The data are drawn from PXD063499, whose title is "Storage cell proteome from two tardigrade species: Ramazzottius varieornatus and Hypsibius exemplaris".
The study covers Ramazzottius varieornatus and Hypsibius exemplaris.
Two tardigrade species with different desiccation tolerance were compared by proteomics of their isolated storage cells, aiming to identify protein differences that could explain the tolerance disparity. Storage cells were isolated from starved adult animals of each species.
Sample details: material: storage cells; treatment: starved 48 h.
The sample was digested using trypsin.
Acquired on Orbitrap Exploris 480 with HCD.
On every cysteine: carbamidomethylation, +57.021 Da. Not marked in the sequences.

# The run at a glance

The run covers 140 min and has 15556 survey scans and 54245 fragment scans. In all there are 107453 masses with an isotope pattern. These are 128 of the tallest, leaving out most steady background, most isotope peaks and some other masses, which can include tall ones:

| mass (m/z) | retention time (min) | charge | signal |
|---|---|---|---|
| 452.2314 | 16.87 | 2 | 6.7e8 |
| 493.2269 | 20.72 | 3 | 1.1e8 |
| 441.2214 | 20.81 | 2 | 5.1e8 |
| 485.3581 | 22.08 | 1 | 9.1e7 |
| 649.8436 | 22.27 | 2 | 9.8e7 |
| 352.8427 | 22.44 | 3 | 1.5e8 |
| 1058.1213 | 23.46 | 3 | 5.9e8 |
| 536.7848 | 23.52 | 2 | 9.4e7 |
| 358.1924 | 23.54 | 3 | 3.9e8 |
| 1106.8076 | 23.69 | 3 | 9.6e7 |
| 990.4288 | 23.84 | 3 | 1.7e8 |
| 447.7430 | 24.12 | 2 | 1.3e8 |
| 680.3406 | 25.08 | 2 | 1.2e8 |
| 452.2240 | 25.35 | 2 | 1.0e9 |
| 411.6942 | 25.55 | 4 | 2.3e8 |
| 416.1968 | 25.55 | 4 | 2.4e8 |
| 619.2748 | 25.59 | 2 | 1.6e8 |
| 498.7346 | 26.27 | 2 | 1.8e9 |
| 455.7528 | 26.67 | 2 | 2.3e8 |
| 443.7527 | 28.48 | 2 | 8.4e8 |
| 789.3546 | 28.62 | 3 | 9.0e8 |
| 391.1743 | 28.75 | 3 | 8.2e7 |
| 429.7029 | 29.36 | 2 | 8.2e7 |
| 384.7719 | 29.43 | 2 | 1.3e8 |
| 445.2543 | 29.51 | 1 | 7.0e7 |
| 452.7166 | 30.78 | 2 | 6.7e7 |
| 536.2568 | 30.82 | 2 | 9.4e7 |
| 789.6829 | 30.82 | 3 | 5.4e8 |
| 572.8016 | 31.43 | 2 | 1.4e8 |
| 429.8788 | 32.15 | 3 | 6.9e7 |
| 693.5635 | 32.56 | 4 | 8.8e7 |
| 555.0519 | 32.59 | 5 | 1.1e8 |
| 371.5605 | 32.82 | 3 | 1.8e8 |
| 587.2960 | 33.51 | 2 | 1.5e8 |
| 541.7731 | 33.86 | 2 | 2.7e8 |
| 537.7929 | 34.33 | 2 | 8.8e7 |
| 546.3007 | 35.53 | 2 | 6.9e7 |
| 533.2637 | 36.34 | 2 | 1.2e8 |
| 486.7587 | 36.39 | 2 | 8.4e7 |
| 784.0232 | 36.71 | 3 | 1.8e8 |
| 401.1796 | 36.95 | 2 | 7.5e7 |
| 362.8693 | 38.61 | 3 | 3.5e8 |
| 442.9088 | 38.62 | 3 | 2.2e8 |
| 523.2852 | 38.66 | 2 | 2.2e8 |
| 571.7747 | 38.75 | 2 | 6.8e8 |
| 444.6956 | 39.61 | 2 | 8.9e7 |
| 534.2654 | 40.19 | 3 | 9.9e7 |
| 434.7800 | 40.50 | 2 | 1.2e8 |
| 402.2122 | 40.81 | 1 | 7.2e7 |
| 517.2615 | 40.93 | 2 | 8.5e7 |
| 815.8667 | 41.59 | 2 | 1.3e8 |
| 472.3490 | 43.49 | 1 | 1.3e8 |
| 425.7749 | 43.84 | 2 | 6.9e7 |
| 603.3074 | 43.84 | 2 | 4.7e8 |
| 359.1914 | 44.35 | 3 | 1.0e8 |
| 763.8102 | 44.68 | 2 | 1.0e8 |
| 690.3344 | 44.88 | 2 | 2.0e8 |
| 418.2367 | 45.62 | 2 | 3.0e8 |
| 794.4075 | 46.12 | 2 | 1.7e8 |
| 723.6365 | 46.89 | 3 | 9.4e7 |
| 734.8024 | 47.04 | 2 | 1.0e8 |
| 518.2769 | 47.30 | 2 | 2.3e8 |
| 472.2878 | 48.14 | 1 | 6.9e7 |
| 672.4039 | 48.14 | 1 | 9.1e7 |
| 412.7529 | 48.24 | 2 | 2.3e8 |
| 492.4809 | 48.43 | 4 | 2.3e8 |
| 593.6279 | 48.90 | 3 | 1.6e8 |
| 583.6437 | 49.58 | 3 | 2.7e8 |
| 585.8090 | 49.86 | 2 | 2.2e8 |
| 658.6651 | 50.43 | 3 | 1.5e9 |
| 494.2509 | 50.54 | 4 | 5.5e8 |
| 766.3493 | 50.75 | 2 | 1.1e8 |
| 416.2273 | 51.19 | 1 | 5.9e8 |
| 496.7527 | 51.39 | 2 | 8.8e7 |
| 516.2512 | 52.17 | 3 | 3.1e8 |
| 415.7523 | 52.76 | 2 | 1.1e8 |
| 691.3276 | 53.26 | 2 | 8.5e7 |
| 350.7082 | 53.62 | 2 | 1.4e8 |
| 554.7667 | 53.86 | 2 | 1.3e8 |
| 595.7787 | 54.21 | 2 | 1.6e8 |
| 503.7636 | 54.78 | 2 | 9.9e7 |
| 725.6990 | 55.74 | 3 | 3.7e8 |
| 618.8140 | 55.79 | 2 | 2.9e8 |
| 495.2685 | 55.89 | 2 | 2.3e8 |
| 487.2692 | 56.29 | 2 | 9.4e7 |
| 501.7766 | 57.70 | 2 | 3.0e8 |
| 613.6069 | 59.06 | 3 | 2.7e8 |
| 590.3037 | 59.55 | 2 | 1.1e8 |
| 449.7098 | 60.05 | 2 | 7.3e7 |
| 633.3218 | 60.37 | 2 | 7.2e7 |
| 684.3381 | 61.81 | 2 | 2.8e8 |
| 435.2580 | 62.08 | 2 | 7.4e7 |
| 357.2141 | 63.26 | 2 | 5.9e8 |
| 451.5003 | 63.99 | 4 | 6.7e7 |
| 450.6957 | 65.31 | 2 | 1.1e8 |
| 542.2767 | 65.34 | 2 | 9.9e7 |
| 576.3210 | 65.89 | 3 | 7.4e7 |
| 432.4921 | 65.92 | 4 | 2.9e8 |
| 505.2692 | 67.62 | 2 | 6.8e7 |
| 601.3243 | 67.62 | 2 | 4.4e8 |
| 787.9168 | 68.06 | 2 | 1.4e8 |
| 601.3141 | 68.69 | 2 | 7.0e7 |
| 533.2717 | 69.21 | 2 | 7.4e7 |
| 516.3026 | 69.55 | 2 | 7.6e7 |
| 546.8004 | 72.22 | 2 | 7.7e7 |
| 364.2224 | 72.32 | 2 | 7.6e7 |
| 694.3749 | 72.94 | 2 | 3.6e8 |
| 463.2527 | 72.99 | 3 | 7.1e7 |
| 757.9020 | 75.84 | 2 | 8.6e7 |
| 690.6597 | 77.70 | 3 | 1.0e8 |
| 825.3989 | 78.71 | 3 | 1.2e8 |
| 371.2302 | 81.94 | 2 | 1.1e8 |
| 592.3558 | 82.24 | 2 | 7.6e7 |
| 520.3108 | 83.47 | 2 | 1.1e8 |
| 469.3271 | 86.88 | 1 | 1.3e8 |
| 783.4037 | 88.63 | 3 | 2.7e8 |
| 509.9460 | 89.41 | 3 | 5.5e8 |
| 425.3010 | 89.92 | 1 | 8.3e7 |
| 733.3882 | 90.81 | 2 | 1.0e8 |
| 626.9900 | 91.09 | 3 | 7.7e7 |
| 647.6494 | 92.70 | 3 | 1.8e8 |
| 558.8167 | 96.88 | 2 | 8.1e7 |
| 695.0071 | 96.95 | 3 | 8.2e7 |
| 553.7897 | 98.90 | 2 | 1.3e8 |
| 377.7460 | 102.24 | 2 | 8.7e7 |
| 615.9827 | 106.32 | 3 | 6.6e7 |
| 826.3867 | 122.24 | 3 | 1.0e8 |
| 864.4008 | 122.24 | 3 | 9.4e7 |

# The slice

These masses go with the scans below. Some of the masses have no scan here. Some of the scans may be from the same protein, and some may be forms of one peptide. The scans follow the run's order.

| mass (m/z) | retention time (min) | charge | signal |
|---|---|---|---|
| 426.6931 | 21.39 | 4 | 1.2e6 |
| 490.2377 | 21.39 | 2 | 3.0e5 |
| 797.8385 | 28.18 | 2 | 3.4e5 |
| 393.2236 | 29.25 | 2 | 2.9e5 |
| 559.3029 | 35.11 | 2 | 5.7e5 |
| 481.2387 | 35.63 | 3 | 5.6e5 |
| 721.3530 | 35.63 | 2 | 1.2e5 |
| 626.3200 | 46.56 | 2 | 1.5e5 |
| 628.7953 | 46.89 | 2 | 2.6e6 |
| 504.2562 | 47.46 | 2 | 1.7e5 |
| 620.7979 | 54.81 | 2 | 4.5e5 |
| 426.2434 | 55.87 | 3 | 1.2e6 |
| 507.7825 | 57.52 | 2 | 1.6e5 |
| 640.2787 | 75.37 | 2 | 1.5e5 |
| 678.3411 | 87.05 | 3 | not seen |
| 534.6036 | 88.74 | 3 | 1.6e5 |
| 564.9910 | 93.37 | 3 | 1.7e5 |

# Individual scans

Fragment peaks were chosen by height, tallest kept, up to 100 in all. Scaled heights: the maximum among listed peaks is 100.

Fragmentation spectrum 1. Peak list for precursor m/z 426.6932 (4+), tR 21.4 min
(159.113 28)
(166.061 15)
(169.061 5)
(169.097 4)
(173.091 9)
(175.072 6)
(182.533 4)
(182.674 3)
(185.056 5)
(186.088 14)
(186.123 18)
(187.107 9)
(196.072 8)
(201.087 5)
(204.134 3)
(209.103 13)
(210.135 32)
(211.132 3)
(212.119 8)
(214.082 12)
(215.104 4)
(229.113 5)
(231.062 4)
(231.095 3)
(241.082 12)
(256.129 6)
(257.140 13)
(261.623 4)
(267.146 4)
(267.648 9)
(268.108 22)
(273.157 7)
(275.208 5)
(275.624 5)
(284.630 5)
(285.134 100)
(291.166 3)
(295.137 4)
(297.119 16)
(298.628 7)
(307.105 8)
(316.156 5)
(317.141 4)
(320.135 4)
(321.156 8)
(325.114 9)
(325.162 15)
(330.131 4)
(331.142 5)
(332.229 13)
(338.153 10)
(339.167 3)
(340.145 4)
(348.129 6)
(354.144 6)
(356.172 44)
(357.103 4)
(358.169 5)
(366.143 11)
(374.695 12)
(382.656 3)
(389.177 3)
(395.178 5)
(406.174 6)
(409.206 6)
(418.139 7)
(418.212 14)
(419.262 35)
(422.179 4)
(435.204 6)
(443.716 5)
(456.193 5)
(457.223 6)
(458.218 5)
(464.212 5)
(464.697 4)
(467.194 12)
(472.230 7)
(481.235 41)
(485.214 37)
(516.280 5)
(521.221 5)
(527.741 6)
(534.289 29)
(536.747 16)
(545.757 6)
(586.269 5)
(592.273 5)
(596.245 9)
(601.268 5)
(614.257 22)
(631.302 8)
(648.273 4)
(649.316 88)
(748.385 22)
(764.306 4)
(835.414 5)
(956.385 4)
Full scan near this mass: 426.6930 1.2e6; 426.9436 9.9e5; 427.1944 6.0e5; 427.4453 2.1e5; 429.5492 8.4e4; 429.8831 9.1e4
Ion assignments:
y2 +KK: 275.208
y3 +G: 332.229
y4 +S: 419.262
y4(2+): 210.135
y5 +D: 534.289
y5(2+): 267.648
y6 +D: 649.316
y6(2+): 325.162
y7 +V: 748.385
y7(2+): 374.695
y8 +S: 835.414
y8(2+): 418.212
y10(2+) +GS(-h2o): 481.235
y10(3+): 321.156
y11(2+) +E: 545.757
b2 +FH: 285.134
b3 +A: 356.172
b4 +E: 485.214
b5 +E: 614.257
y5-18: 516.280
y6-18: 631.302
y6-18(2+): 316.156
y8-18(2+): 409.206
y9-18(2+): 443.716
y10-18(2+): 472.230
y11-18(2+): 536.747
y12-18(2+): 601.268
b5-18: 596.245
b5-18(2+): 298.628
a2: 257.140
a4: 457.223
internal SV-28: 159.113
internal SV-18: 169.097
internal AE-28: 173.091
internal GK: 186.123
internal SV: 187.107
internal GS(-h2o)S-18: 196.072
internal AE: 201.087
internal HA: 209.103
internal GS(-h2o)S: 214.082
internal VD: 215.104
internal DD: 231.062
internal S(-h2o)SV: 256.129
internal SGK: 273.157
internal AEE: 330.131
Rank 1: FHAEEEGS(-h2o)SVDDSGKK (prob. 75%); else FHAEEEGSS(-h2o)VDDSGKK (prob. 5%)
From: Phosphoglycerate kinase (RvY_17552-1, A0A1D1W2I0)

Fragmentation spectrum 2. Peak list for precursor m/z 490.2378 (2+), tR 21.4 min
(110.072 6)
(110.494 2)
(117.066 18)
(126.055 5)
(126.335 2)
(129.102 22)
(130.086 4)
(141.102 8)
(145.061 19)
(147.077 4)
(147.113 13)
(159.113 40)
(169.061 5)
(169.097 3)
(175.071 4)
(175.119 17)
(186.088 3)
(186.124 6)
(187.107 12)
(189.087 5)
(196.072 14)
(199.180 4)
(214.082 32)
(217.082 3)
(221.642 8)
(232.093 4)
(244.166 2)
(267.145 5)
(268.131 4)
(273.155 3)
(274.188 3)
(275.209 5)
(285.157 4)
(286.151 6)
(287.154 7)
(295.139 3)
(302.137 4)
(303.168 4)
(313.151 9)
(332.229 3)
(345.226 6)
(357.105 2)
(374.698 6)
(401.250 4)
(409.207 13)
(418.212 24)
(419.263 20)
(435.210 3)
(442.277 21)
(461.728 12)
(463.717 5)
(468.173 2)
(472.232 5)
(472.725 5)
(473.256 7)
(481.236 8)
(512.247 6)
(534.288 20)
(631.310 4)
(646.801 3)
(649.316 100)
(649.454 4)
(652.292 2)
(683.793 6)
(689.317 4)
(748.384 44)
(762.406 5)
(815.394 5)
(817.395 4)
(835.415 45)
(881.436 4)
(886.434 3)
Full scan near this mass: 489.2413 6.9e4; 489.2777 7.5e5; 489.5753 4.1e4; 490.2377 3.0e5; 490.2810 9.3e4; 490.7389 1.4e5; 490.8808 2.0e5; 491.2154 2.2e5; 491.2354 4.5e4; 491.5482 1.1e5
Ion assignments:
y1 +K: 147.113
y2 +K: 275.209
y3 +G: 332.229
y4 +S: 419.263
y5 +D: 534.288
y6 +D: 649.316
y7 +V: 748.384
y7(2+): 374.698
y8 +S: 835.415
y8(2+): 418.212
y9(2+) +S: 461.728
b2 +GS: 145.061
b3 +S: 232.093
y1-18: 129.102
y1-17: 130.086
y4-18: 401.250
y6-18: 631.310
y8-18(2+): 409.207
b3-18: 214.082
b4-18: 313.151
a2: 117.066
precursor-18(2+): 481.236
internal SS-28: 147.077
internal SV-28: 159.113
internal SV-18: 169.097
internal SS: 175.071
internal GK: 186.124
internal SV: 187.107
internal SGK: 273.155
internal SVD: 302.137
Rank 1: GSSVDDSGKK (prob. 99%)
From: Phosphoglycerate kinase (RvY_17552-1, A0A1D1W2I0)

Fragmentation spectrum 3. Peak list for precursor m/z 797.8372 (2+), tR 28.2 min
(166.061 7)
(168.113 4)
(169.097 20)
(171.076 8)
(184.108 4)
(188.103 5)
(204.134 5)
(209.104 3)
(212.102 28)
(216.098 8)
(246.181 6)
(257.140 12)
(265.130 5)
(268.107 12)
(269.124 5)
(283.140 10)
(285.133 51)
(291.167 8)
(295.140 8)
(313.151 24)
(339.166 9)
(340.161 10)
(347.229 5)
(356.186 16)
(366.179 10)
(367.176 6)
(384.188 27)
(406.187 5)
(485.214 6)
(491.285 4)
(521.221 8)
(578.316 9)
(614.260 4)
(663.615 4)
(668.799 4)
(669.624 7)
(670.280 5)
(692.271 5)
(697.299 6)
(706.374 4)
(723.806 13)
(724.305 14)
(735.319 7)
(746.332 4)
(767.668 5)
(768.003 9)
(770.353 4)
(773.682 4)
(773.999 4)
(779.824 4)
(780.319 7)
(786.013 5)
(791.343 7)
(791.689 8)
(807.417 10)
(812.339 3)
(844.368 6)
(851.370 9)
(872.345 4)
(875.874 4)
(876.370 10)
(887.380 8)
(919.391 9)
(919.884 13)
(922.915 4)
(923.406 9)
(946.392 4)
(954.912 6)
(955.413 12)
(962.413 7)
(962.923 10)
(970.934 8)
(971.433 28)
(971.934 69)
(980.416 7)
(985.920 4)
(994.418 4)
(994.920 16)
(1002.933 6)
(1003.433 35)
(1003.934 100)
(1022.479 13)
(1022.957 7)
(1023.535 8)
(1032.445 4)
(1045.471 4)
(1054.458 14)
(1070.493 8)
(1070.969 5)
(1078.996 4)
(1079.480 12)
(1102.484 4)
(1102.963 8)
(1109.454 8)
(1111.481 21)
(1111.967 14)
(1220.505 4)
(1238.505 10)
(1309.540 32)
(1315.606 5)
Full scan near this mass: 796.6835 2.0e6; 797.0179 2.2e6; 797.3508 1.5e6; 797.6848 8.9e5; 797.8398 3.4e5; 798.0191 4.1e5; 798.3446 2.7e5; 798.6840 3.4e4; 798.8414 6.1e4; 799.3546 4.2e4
Ion assignments:
y2 +GK: 204.134
y3 +S: 291.167
y4 +D: 406.187
y5 +D: 521.221
y9: 851.370
y10 +E: 980.416
y11 +E: 1109.454
y12 +E: 1238.505
y13 +A: 1309.540
y14(2+) +H: 723.806
b2 +FH: 285.133
b4 +AE: 485.214
b5 +E: 614.260
y10-18: 962.413
y12-18: 1220.505
a2: 257.140
y14(2+) iso1: 724.305
Rank 1: FHAEEEGSSVDDSGK picked at isotope +1 (prob. 99%)
From: Phosphoglycerate kinase (RvY_17552-1, A0A1D1W2I0)

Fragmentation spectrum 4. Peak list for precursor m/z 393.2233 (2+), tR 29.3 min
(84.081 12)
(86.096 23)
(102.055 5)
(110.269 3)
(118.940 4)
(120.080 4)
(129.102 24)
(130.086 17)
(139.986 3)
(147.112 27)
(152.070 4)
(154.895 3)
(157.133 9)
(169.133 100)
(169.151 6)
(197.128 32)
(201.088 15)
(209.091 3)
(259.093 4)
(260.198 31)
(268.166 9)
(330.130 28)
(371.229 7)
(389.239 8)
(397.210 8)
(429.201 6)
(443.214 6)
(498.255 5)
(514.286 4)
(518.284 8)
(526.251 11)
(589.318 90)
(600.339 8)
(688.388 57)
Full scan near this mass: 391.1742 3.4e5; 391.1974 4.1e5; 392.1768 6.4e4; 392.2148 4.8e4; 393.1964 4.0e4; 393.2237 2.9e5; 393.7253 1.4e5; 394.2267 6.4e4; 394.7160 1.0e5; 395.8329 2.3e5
Ion assignments:
y1 +K: 147.112
y2 +L: 260.198
y3 +E: 389.239
y4 +E: 518.284
y5 +A: 589.318
y6 +V: 688.388
b2 +PV: 197.128
b3 +A: 268.166
b4 +E: 397.210
b5 +E: 526.251
y1-18: 129.102
y1-17: 130.086
y3-18: 371.229
a2: 169.133
a5: 498.255
internal AE: 201.088
internal EE: 259.093
internal AEE: 330.130
internal VAEE: 429.201
internal AEEL: 443.214
K-17 immonium: 84.081
L/I immonium: 86.096
E immonium: 102.055
Rank 1: PVAEELK (prob. 99%)
From: Phosphoglycerate kinase (RvY_17552-1, A0A1D1W2I0)

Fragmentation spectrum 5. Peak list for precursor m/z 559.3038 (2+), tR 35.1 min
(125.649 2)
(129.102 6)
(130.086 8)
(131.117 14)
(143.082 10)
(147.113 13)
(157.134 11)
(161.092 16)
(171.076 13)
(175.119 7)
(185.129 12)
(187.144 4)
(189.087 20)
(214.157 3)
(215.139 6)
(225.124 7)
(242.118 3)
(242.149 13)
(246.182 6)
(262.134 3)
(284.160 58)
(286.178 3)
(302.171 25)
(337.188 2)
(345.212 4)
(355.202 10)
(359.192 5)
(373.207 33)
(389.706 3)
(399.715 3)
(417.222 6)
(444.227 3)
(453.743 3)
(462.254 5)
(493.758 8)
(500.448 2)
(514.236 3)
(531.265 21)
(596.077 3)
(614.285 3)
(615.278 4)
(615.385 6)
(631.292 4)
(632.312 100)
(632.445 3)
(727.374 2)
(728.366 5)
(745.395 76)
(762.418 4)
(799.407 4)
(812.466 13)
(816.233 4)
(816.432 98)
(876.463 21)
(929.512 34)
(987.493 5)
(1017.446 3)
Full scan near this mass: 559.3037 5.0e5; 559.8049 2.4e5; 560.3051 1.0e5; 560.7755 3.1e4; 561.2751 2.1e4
Ion assignments:
y1 +R: 175.119
y3 +NQ: 417.222
y4 +N: 531.265
y5 +T: 632.312
y6 +I: 745.395
y7 +A: 816.432
y8 +L: 929.512
b2 +ST: 189.087
b3 +L: 302.171
b4 +A: 373.207
y4-17: 514.236
y5-17: 615.278
y6-17: 728.366
y7-17: 799.407
y7-18(2+): 399.715
b2-18: 171.076
b3-18: 284.160
b4-18: 355.202
a2: 161.092
a4: 345.212
internal LA-28: 157.134
internal LA: 185.129
internal TL-28: 187.144
internal TL: 215.139
internal TLA: 286.178
Rank 1: STLAITNNQR (prob. 99%)
From: Phosphoglycerate kinase (RvY_17552-1, A0A1D1W2I0)

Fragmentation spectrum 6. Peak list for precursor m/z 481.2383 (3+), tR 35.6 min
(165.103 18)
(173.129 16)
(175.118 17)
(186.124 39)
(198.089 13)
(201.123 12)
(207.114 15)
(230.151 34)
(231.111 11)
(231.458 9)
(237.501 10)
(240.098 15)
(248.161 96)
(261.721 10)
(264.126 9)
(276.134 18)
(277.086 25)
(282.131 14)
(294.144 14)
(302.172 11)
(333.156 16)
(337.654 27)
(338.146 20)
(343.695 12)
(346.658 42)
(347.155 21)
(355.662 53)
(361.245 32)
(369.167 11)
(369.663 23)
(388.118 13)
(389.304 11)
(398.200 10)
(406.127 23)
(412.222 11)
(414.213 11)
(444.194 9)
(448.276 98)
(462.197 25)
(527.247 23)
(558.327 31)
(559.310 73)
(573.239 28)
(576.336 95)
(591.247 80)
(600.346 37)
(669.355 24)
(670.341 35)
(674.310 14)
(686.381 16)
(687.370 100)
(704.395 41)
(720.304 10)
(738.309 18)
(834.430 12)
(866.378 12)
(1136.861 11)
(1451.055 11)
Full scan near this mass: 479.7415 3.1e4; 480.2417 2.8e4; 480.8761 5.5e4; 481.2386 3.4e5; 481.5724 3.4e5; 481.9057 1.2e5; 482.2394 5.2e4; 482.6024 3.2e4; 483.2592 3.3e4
Ion assignments:
y2 +TK: 248.161
y3 +L: 361.245
y4 +S: 448.276
y5 +Q: 576.336
y6 +Q: 704.395
b2 +GK: 186.124
b3 +M(ox): 333.156
b4 +E: 462.197
b5 +E: 591.247
b6 +F: 738.309
b6(2+): 369.663
b7 +Q: 866.378
y2-18: 230.151
y5-18: 558.327
y5-17: 559.310
y6-18: 686.381
y6-17: 687.370
y6-18(2+): 343.695
y7-17: 834.430
b4-18: 444.194
b5-64: 527.247
b5-18: 573.239
b6-18: 720.304
internal SL-28: 173.129
internal SL: 201.123
internal FQ: 276.134
internal M(ox)E: 277.086
internal SLT: 302.172
internal M(ox)EE-18: 388.118
internal M(ox)EE: 406.127
Rank 1: GKM(ox)EEFQQSLTK (prob. 99%)
From: Phosphoglycerate kinase (RvY_17552-1, A0A1D1W2I0)

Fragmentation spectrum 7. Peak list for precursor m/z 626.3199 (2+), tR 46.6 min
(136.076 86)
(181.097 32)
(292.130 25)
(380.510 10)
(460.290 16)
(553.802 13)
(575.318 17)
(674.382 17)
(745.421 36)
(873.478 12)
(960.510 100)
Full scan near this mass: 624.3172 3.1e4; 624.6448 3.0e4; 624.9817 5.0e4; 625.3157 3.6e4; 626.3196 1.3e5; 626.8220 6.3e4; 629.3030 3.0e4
Ion assignments:
y4: 460.290
y5 +D: 575.318
y6 +V: 674.382
y7 +A: 745.421
y8 +Q: 873.478
y9 +S: 960.510
b2 +YQ: 292.130
Y immonium: 136.076
Rank 1: YQSQAVDIATR (prob. 99%)
From: TPS-TPP (RvY_13060-1, A0A1D1VQN7)

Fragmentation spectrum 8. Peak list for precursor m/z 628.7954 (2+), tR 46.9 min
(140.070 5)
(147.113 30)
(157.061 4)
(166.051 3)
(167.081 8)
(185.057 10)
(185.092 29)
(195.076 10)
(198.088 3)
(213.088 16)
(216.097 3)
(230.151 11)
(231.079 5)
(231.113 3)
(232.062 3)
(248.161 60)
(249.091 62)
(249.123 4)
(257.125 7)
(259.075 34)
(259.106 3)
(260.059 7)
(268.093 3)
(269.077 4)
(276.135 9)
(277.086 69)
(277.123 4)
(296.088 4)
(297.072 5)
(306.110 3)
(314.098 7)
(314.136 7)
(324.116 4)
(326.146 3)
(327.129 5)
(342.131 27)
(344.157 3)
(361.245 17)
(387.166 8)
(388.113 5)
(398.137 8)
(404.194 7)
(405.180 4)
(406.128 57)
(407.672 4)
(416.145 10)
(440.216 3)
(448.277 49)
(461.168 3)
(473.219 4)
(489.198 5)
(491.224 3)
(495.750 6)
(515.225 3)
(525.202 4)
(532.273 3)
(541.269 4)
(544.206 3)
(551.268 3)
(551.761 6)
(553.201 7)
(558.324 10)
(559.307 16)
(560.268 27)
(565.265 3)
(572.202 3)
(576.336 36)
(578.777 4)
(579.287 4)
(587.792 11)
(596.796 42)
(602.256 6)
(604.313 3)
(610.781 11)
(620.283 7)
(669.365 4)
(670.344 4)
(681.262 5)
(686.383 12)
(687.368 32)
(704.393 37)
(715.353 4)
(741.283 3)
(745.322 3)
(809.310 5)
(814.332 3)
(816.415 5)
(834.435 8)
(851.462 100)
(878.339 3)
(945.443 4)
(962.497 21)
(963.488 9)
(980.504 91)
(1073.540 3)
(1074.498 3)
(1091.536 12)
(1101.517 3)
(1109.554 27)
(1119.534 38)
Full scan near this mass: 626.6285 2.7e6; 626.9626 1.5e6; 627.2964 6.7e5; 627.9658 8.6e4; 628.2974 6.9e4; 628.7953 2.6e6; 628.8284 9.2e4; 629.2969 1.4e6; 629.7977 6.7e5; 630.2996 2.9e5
Relative to scan 6, the neutral mass is about 185.12 Da lighter. The peaks in common include scan 6's y2, y3, y4, y5 and y6. Moved by the same mass: that scan's b4 to 277.086 (b2 here), b5 to 406.128 (b3 here), b6 to 553.201 (b4 here).
Ion assignments:
y1 +K: 147.113
y2 +T: 248.161
y3 +L: 361.245
y4 +S: 448.277
y5 +Q: 576.336
y6 +Q: 704.393
y7 +F: 851.462
y8 +E: 980.504
y9 +E: 1109.554
b2 +M(ox)E: 277.086
b3 +E: 406.128
b4 +F: 553.201
b6 +QQ: 809.310
y2-18: 230.151
y5-18: 558.324
y5-17: 559.307
y6-18: 686.383
y6-17: 687.368
y7-17: 834.435
y8-18: 962.497
y8-17: 963.488
y9-18: 1091.536
b2-64: 213.088
b2-18: 259.075
b3-64: 342.131
b3-18: 388.113
b4-64: 489.198
b7-18: 878.339
a2: 249.091
a4: 525.202
precursor-64(2+): 596.796
precursor-17(2+): 620.283
internal QS-18: 198.088
internal QS: 216.097
internal QQ: 257.125
internal FQ: 276.135
internal QQS-18: 326.146
internal QQS: 344.157
internal EFQ-18: 387.166
internal FQQ: 404.194
internal EFQ: 405.180
internal FQQS: 491.224
Rank 1: M(ox)EEFQQSLTK (prob. 99%)
From: Phosphoglycerate kinase (RvY_17552-1, A0A1D1W2I0)

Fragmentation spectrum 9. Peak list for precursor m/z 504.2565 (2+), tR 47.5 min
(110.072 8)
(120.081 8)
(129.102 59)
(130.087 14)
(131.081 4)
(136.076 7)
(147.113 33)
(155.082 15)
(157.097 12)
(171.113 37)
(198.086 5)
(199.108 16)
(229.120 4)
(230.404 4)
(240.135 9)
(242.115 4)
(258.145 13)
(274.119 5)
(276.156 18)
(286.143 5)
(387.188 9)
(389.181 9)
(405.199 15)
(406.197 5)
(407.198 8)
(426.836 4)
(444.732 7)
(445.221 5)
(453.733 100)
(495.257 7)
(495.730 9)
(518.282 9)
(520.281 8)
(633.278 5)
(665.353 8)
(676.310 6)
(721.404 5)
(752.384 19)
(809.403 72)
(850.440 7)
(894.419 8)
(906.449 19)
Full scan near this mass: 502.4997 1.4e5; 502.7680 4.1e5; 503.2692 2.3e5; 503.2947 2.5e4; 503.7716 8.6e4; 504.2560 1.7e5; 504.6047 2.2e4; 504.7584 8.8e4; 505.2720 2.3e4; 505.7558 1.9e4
Ion assignments:
y1 +K: 147.113
y2 +E: 276.156
y3 +E: 405.199
y4 +I: 518.282
y5 +F: 665.353
y6 +S: 752.384
y7 +G: 809.403
y8 +P: 906.449
y8(2+): 453.733
b2 +TP: 199.108
y1-18: 129.102
y1-17: 130.087
y2-18: 258.145
y3-18: 387.188
y8-17(2+): 445.221
a2: 171.113
internal PG: 155.082
internal PGS: 242.115
internal PGSF: 389.181
F immonium: 120.081
Rank 1: TPGSFIEEK (prob. 99%)
From: TPS-TPP (RvY_13060-1, A0A1D1VQN7)

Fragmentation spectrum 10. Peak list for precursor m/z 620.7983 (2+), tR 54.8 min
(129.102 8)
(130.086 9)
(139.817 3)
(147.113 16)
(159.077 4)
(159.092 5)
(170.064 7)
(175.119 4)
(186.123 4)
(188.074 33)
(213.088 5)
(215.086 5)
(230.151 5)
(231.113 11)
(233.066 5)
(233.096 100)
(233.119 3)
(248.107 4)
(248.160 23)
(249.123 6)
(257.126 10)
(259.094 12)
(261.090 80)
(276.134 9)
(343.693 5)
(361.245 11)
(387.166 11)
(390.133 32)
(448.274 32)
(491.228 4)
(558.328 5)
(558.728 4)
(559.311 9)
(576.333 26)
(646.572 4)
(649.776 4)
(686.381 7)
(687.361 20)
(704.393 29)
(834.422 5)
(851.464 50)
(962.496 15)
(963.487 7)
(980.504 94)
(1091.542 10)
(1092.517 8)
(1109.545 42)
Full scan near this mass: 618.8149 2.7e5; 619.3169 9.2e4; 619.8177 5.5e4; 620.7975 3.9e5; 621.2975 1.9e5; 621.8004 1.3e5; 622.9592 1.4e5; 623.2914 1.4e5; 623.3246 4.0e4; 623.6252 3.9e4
Compared with scan 8, this peptide measures about 15.99 Da lighter. Shared peaks include that scan's y2, y3, y4, y5, y6, y7, y8 and y9. Moved by the same mass: that scan's b2 to 261.090, b3 to 390.133.
Ion assignments:
y1 +K: 147.113
y2 +T: 248.160
y3 +L: 361.245
y4 +S: 448.274
y5 +Q: 576.333
y6 +Q: 704.393
y7 +F: 851.464
y8 +E: 980.504
y9 +E: 1109.545
b2 +ME: 261.090
b3 +E: 390.133
y1-18: 129.102
y1-17: 130.086
y2-18: 230.151
y5-18: 558.328
y5-17: 559.311
y6-18: 686.381
y6-17: 687.361
y6-18(2+): 343.693
y8-18: 962.496
y8-17: 963.487
y9-18: 1091.542
y9-17: 1092.517
a2: 233.096
internal QQ: 257.126
internal EE: 259.094
internal FQ: 276.134
internal FQQS: 491.228
Rank 1: MEEFQQSLTK (prob. 99%)
From: Phosphoglycerate kinase (RvY_17552-1, A0A1D1W2I0)

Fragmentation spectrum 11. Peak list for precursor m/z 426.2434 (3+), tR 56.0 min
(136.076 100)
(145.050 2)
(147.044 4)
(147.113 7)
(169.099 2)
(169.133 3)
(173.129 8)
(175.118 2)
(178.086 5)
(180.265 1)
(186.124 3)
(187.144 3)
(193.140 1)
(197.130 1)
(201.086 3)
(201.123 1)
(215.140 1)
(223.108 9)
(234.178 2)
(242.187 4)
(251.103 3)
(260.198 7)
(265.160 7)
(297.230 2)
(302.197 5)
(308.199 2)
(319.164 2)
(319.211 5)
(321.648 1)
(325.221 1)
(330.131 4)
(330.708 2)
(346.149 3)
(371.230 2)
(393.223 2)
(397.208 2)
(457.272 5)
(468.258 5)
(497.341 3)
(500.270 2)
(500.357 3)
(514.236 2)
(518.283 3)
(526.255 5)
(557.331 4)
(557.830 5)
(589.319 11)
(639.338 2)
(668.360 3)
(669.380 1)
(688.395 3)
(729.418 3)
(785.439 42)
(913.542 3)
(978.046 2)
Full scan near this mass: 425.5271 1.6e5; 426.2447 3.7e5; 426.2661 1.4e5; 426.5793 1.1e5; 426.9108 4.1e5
Compared with scan 4, this peptide measures about 491.28 Da heavier. Recurring here: scan 4's y1, y2, y4 and y5. Shifted by that mass: scan 4's b2 to 688.395 (b6 here).
Ion assignments:
y1 +K: 147.113
y2 +L: 260.198
y4 +EE: 518.283
y5 +A: 589.319
y7 +PV: 785.439
y7(2+): 393.223
y8 +K: 913.542
y8(2+): 457.272
y10(2+) +SL: 557.331
b2 +YS: 251.103
b6: 688.395
y2-18: 242.187
y3-18: 371.230
y4-18: 500.270
a2: 223.108
internal PV-28: 169.133
internal SL-28: 173.129
internal PV: 197.130
internal AE: 201.086
internal SL: 201.123
internal KPV: 325.221
internal AEE: 330.131
internal PVAE: 397.208
internal PVAEEL: 639.338
Y immonium: 136.076
y10(2+) iso1: 557.830
Rank 1: YSLKPVAEELK (prob. 99%)
From: Phosphoglycerate kinase (RvY_17552-1, A0A1D1W2I0)

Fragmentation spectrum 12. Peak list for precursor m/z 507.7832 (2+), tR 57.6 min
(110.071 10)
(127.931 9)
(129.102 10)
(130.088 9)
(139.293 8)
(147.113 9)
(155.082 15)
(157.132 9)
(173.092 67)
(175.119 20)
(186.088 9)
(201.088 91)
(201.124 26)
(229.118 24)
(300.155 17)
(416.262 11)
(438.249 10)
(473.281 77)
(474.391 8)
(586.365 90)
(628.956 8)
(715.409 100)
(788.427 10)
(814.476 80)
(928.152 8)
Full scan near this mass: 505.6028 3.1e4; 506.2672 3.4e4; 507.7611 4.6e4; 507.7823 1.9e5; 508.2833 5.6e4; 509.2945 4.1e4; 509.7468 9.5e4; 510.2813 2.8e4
Ion assignments:
y1 +R: 175.119
y3 +QL: 416.262
y4 +G: 473.281
y5 +L: 586.365
y6 +E: 715.409
y7 +V: 814.476
b2 +AE: 201.088
b3 +V: 300.155
a2: 173.092
internal GQ: 186.088
internal EV-28: 201.124
internal EV: 229.118
Rank 1: AEVELGQLR (prob. 99%)
From: TPS-TPP (RvY_13060-1, A0A1D1VQN7)

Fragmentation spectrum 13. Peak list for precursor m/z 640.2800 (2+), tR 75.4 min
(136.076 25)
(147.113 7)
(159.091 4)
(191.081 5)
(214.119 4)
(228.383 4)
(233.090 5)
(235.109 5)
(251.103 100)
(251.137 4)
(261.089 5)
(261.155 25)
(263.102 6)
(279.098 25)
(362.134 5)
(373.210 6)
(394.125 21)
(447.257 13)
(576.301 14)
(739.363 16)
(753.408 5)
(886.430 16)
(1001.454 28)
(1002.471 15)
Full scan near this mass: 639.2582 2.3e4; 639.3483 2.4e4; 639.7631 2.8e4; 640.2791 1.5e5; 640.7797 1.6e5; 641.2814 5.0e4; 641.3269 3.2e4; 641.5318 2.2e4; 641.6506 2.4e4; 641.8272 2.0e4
Ion assignments:
y1 +K: 147.113
y2 +N: 261.155
y4 +SV: 447.257
y5 +E: 576.301
y6 +Y: 739.363
y7 +F: 886.430
y8 +D: 1001.454
b2 +DY: 279.098
b3 +D: 394.125
b2-18: 261.089
a2: 251.103
internal VN: 214.119
internal DF-28: 235.109
internal DF: 263.102
Y immonium: 136.076
Rank 1: DYDFYESVNK (prob. 99%)
From: TPS-TPP (RvY_13060-1, A0A1D1VQN7)

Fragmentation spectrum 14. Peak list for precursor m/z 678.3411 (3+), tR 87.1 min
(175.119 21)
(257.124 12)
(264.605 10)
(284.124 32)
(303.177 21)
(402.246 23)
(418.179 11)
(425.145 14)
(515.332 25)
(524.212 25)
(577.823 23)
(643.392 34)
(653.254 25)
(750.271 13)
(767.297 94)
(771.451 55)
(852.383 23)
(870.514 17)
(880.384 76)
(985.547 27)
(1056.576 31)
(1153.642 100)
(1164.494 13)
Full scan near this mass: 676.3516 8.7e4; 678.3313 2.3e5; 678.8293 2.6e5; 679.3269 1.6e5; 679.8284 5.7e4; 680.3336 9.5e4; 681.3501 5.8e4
Ion assignments:
y1 +R: 175.119
y2 +Q: 303.177
y3 +V: 402.246
y4 +I: 515.332
y5 +Q: 643.392
y6 +Q: 771.451
y7 +V: 870.514
y8 +D: 985.547
y9 +A: 1056.576
y10 +P: 1153.642
b4: 425.145
b5 +V: 524.212
b6 +E: 653.254
b7 +N: 767.297
b8 +L: 880.384
b7-17: 750.271
a8: 852.383
internal QQ: 257.124
internal PAD: 284.124
Rank 1: HDGDVENLPADVQQIVQR (prob. 99%)
From: TPS-TPP (RvY_13060-1, A0A1D1VQN7)

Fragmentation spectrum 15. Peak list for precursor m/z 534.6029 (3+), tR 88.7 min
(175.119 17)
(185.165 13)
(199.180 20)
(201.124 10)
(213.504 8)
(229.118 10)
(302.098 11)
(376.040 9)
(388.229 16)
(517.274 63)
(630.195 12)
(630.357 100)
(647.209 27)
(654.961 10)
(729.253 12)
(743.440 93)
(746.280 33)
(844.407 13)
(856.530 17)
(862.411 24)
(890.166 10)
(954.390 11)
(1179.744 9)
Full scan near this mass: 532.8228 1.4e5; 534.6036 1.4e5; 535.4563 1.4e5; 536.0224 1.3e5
Ion assignments:
y1 +R: 175.119
y3 +NV: 388.229
y4 +E: 517.274
y5 +L: 630.357
y6 +L: 743.440
y7 +I: 856.530
b6: 647.209
b7 +V: 746.280
b7-17: 729.253
internal EV-28: 201.124
internal EV: 229.118
internal DGE: 302.098
Rank 1: NACDGEVILLENVR (prob. 99%)
From: Phosphoglycerate kinase (RvY_17552-1, A0A1D1W2I0)

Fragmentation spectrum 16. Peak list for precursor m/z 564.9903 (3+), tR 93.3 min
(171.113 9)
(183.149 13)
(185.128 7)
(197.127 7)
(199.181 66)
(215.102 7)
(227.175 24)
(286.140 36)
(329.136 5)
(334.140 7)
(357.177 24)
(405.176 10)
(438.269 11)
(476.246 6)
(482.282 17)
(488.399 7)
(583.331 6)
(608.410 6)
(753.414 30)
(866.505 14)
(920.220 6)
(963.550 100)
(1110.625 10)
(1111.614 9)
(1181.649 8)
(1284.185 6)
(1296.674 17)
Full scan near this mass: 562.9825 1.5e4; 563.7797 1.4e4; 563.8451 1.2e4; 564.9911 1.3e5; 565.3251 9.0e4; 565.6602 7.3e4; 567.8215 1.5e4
Ion assignments:
y3 +YKK: 438.269
y6 +SID: 753.414
y7 +I: 866.505
y8 +P: 963.550
y8(2+): 482.282
y9 +F: 1110.625
y10 +A: 1181.649
y11 +D: 1296.674
b2 +II: 227.175
a2: 199.181
internal AV: 171.113
internal IA: 185.128
internal VD: 215.102
internal AVD: 286.140
internal DAF: 334.140
internal AVDA: 357.177
Rank 1: IIAVDAFPISIDYKK (prob. 99%)
From: TPS-TPP (RvY_13060-1, A0A1D1VQN7)

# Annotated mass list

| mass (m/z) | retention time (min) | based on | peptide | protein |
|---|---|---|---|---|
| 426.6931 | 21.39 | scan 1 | FHAEEEGS(-h2o)SVDDSGKK (site uncertain) | Phosphoglycerate kinase (A0A1D1W2I0) |
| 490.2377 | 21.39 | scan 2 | GSSVDDSGKK | Phosphoglycerate kinase (A0A1D1W2I0) |
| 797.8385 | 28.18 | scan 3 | FHAEEEGSSVDDSGK picked at isotope +1 | Phosphoglycerate kinase (A0A1D1W2I0) |
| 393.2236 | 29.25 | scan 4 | PVAEELK | Phosphoglycerate kinase (A0A1D1W2I0) |
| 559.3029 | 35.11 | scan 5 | STLAITNNQR | Phosphoglycerate kinase (A0A1D1W2I0) |
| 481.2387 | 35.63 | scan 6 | GKM(ox)EEFQQSLTK | Phosphoglycerate kinase (A0A1D1W2I0) |
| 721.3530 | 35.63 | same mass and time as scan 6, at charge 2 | GKM(ox)EEFQQSLTK | Phosphoglycerate kinase (A0A1D1W2I0) |
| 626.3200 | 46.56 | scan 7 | YQSQAVDIATR | TPS-TPP (A0A1D1VQN7) |
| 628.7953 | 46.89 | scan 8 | M(ox)EEFQQSLTK | Phosphoglycerate kinase (A0A1D1W2I0) |
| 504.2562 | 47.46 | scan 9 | TPGSFIEEK | TPS-TPP (A0A1D1VQN7) |
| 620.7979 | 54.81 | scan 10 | MEEFQQSLTK | Phosphoglycerate kinase (A0A1D1W2I0) |
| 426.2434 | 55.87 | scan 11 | YSLKPVAEELK | Phosphoglycerate kinase (A0A1D1W2I0) |
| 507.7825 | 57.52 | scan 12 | AEVELGQLR | TPS-TPP (A0A1D1VQN7) |
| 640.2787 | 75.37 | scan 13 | DYDFYESVNK | TPS-TPP (A0A1D1VQN7) |
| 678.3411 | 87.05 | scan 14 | HDGDVENLPADVQQIVQR | TPS-TPP (A0A1D1VQN7) |
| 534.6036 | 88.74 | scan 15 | NACDGEVILLENVR | Phosphoglycerate kinase (A0A1D1W2I0) |
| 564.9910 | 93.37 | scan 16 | IIAVDAFPISIDYKK | TPS-TPP (A0A1D1VQN7) |

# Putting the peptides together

- Scans 1, 2, 3, 4, 5, 6, 8, 10, 11 and 15: 9 peptides of Phosphoglycerate kinase (RvY_17552-1, A0A1D1W2I0). These scans cover residues 169-178, 214-224, 248-277 and 283-294 of its 556 residues.
- Scans 7, 9, 12, 13, 14 and 16: 6 peptides of TPS-TPP (RvY_13060-1, A0A1D1VQN7). These scans cover residues 52-69, 515-524, 630-655, 999-1007 and 1018-1026 of its 1133 residues.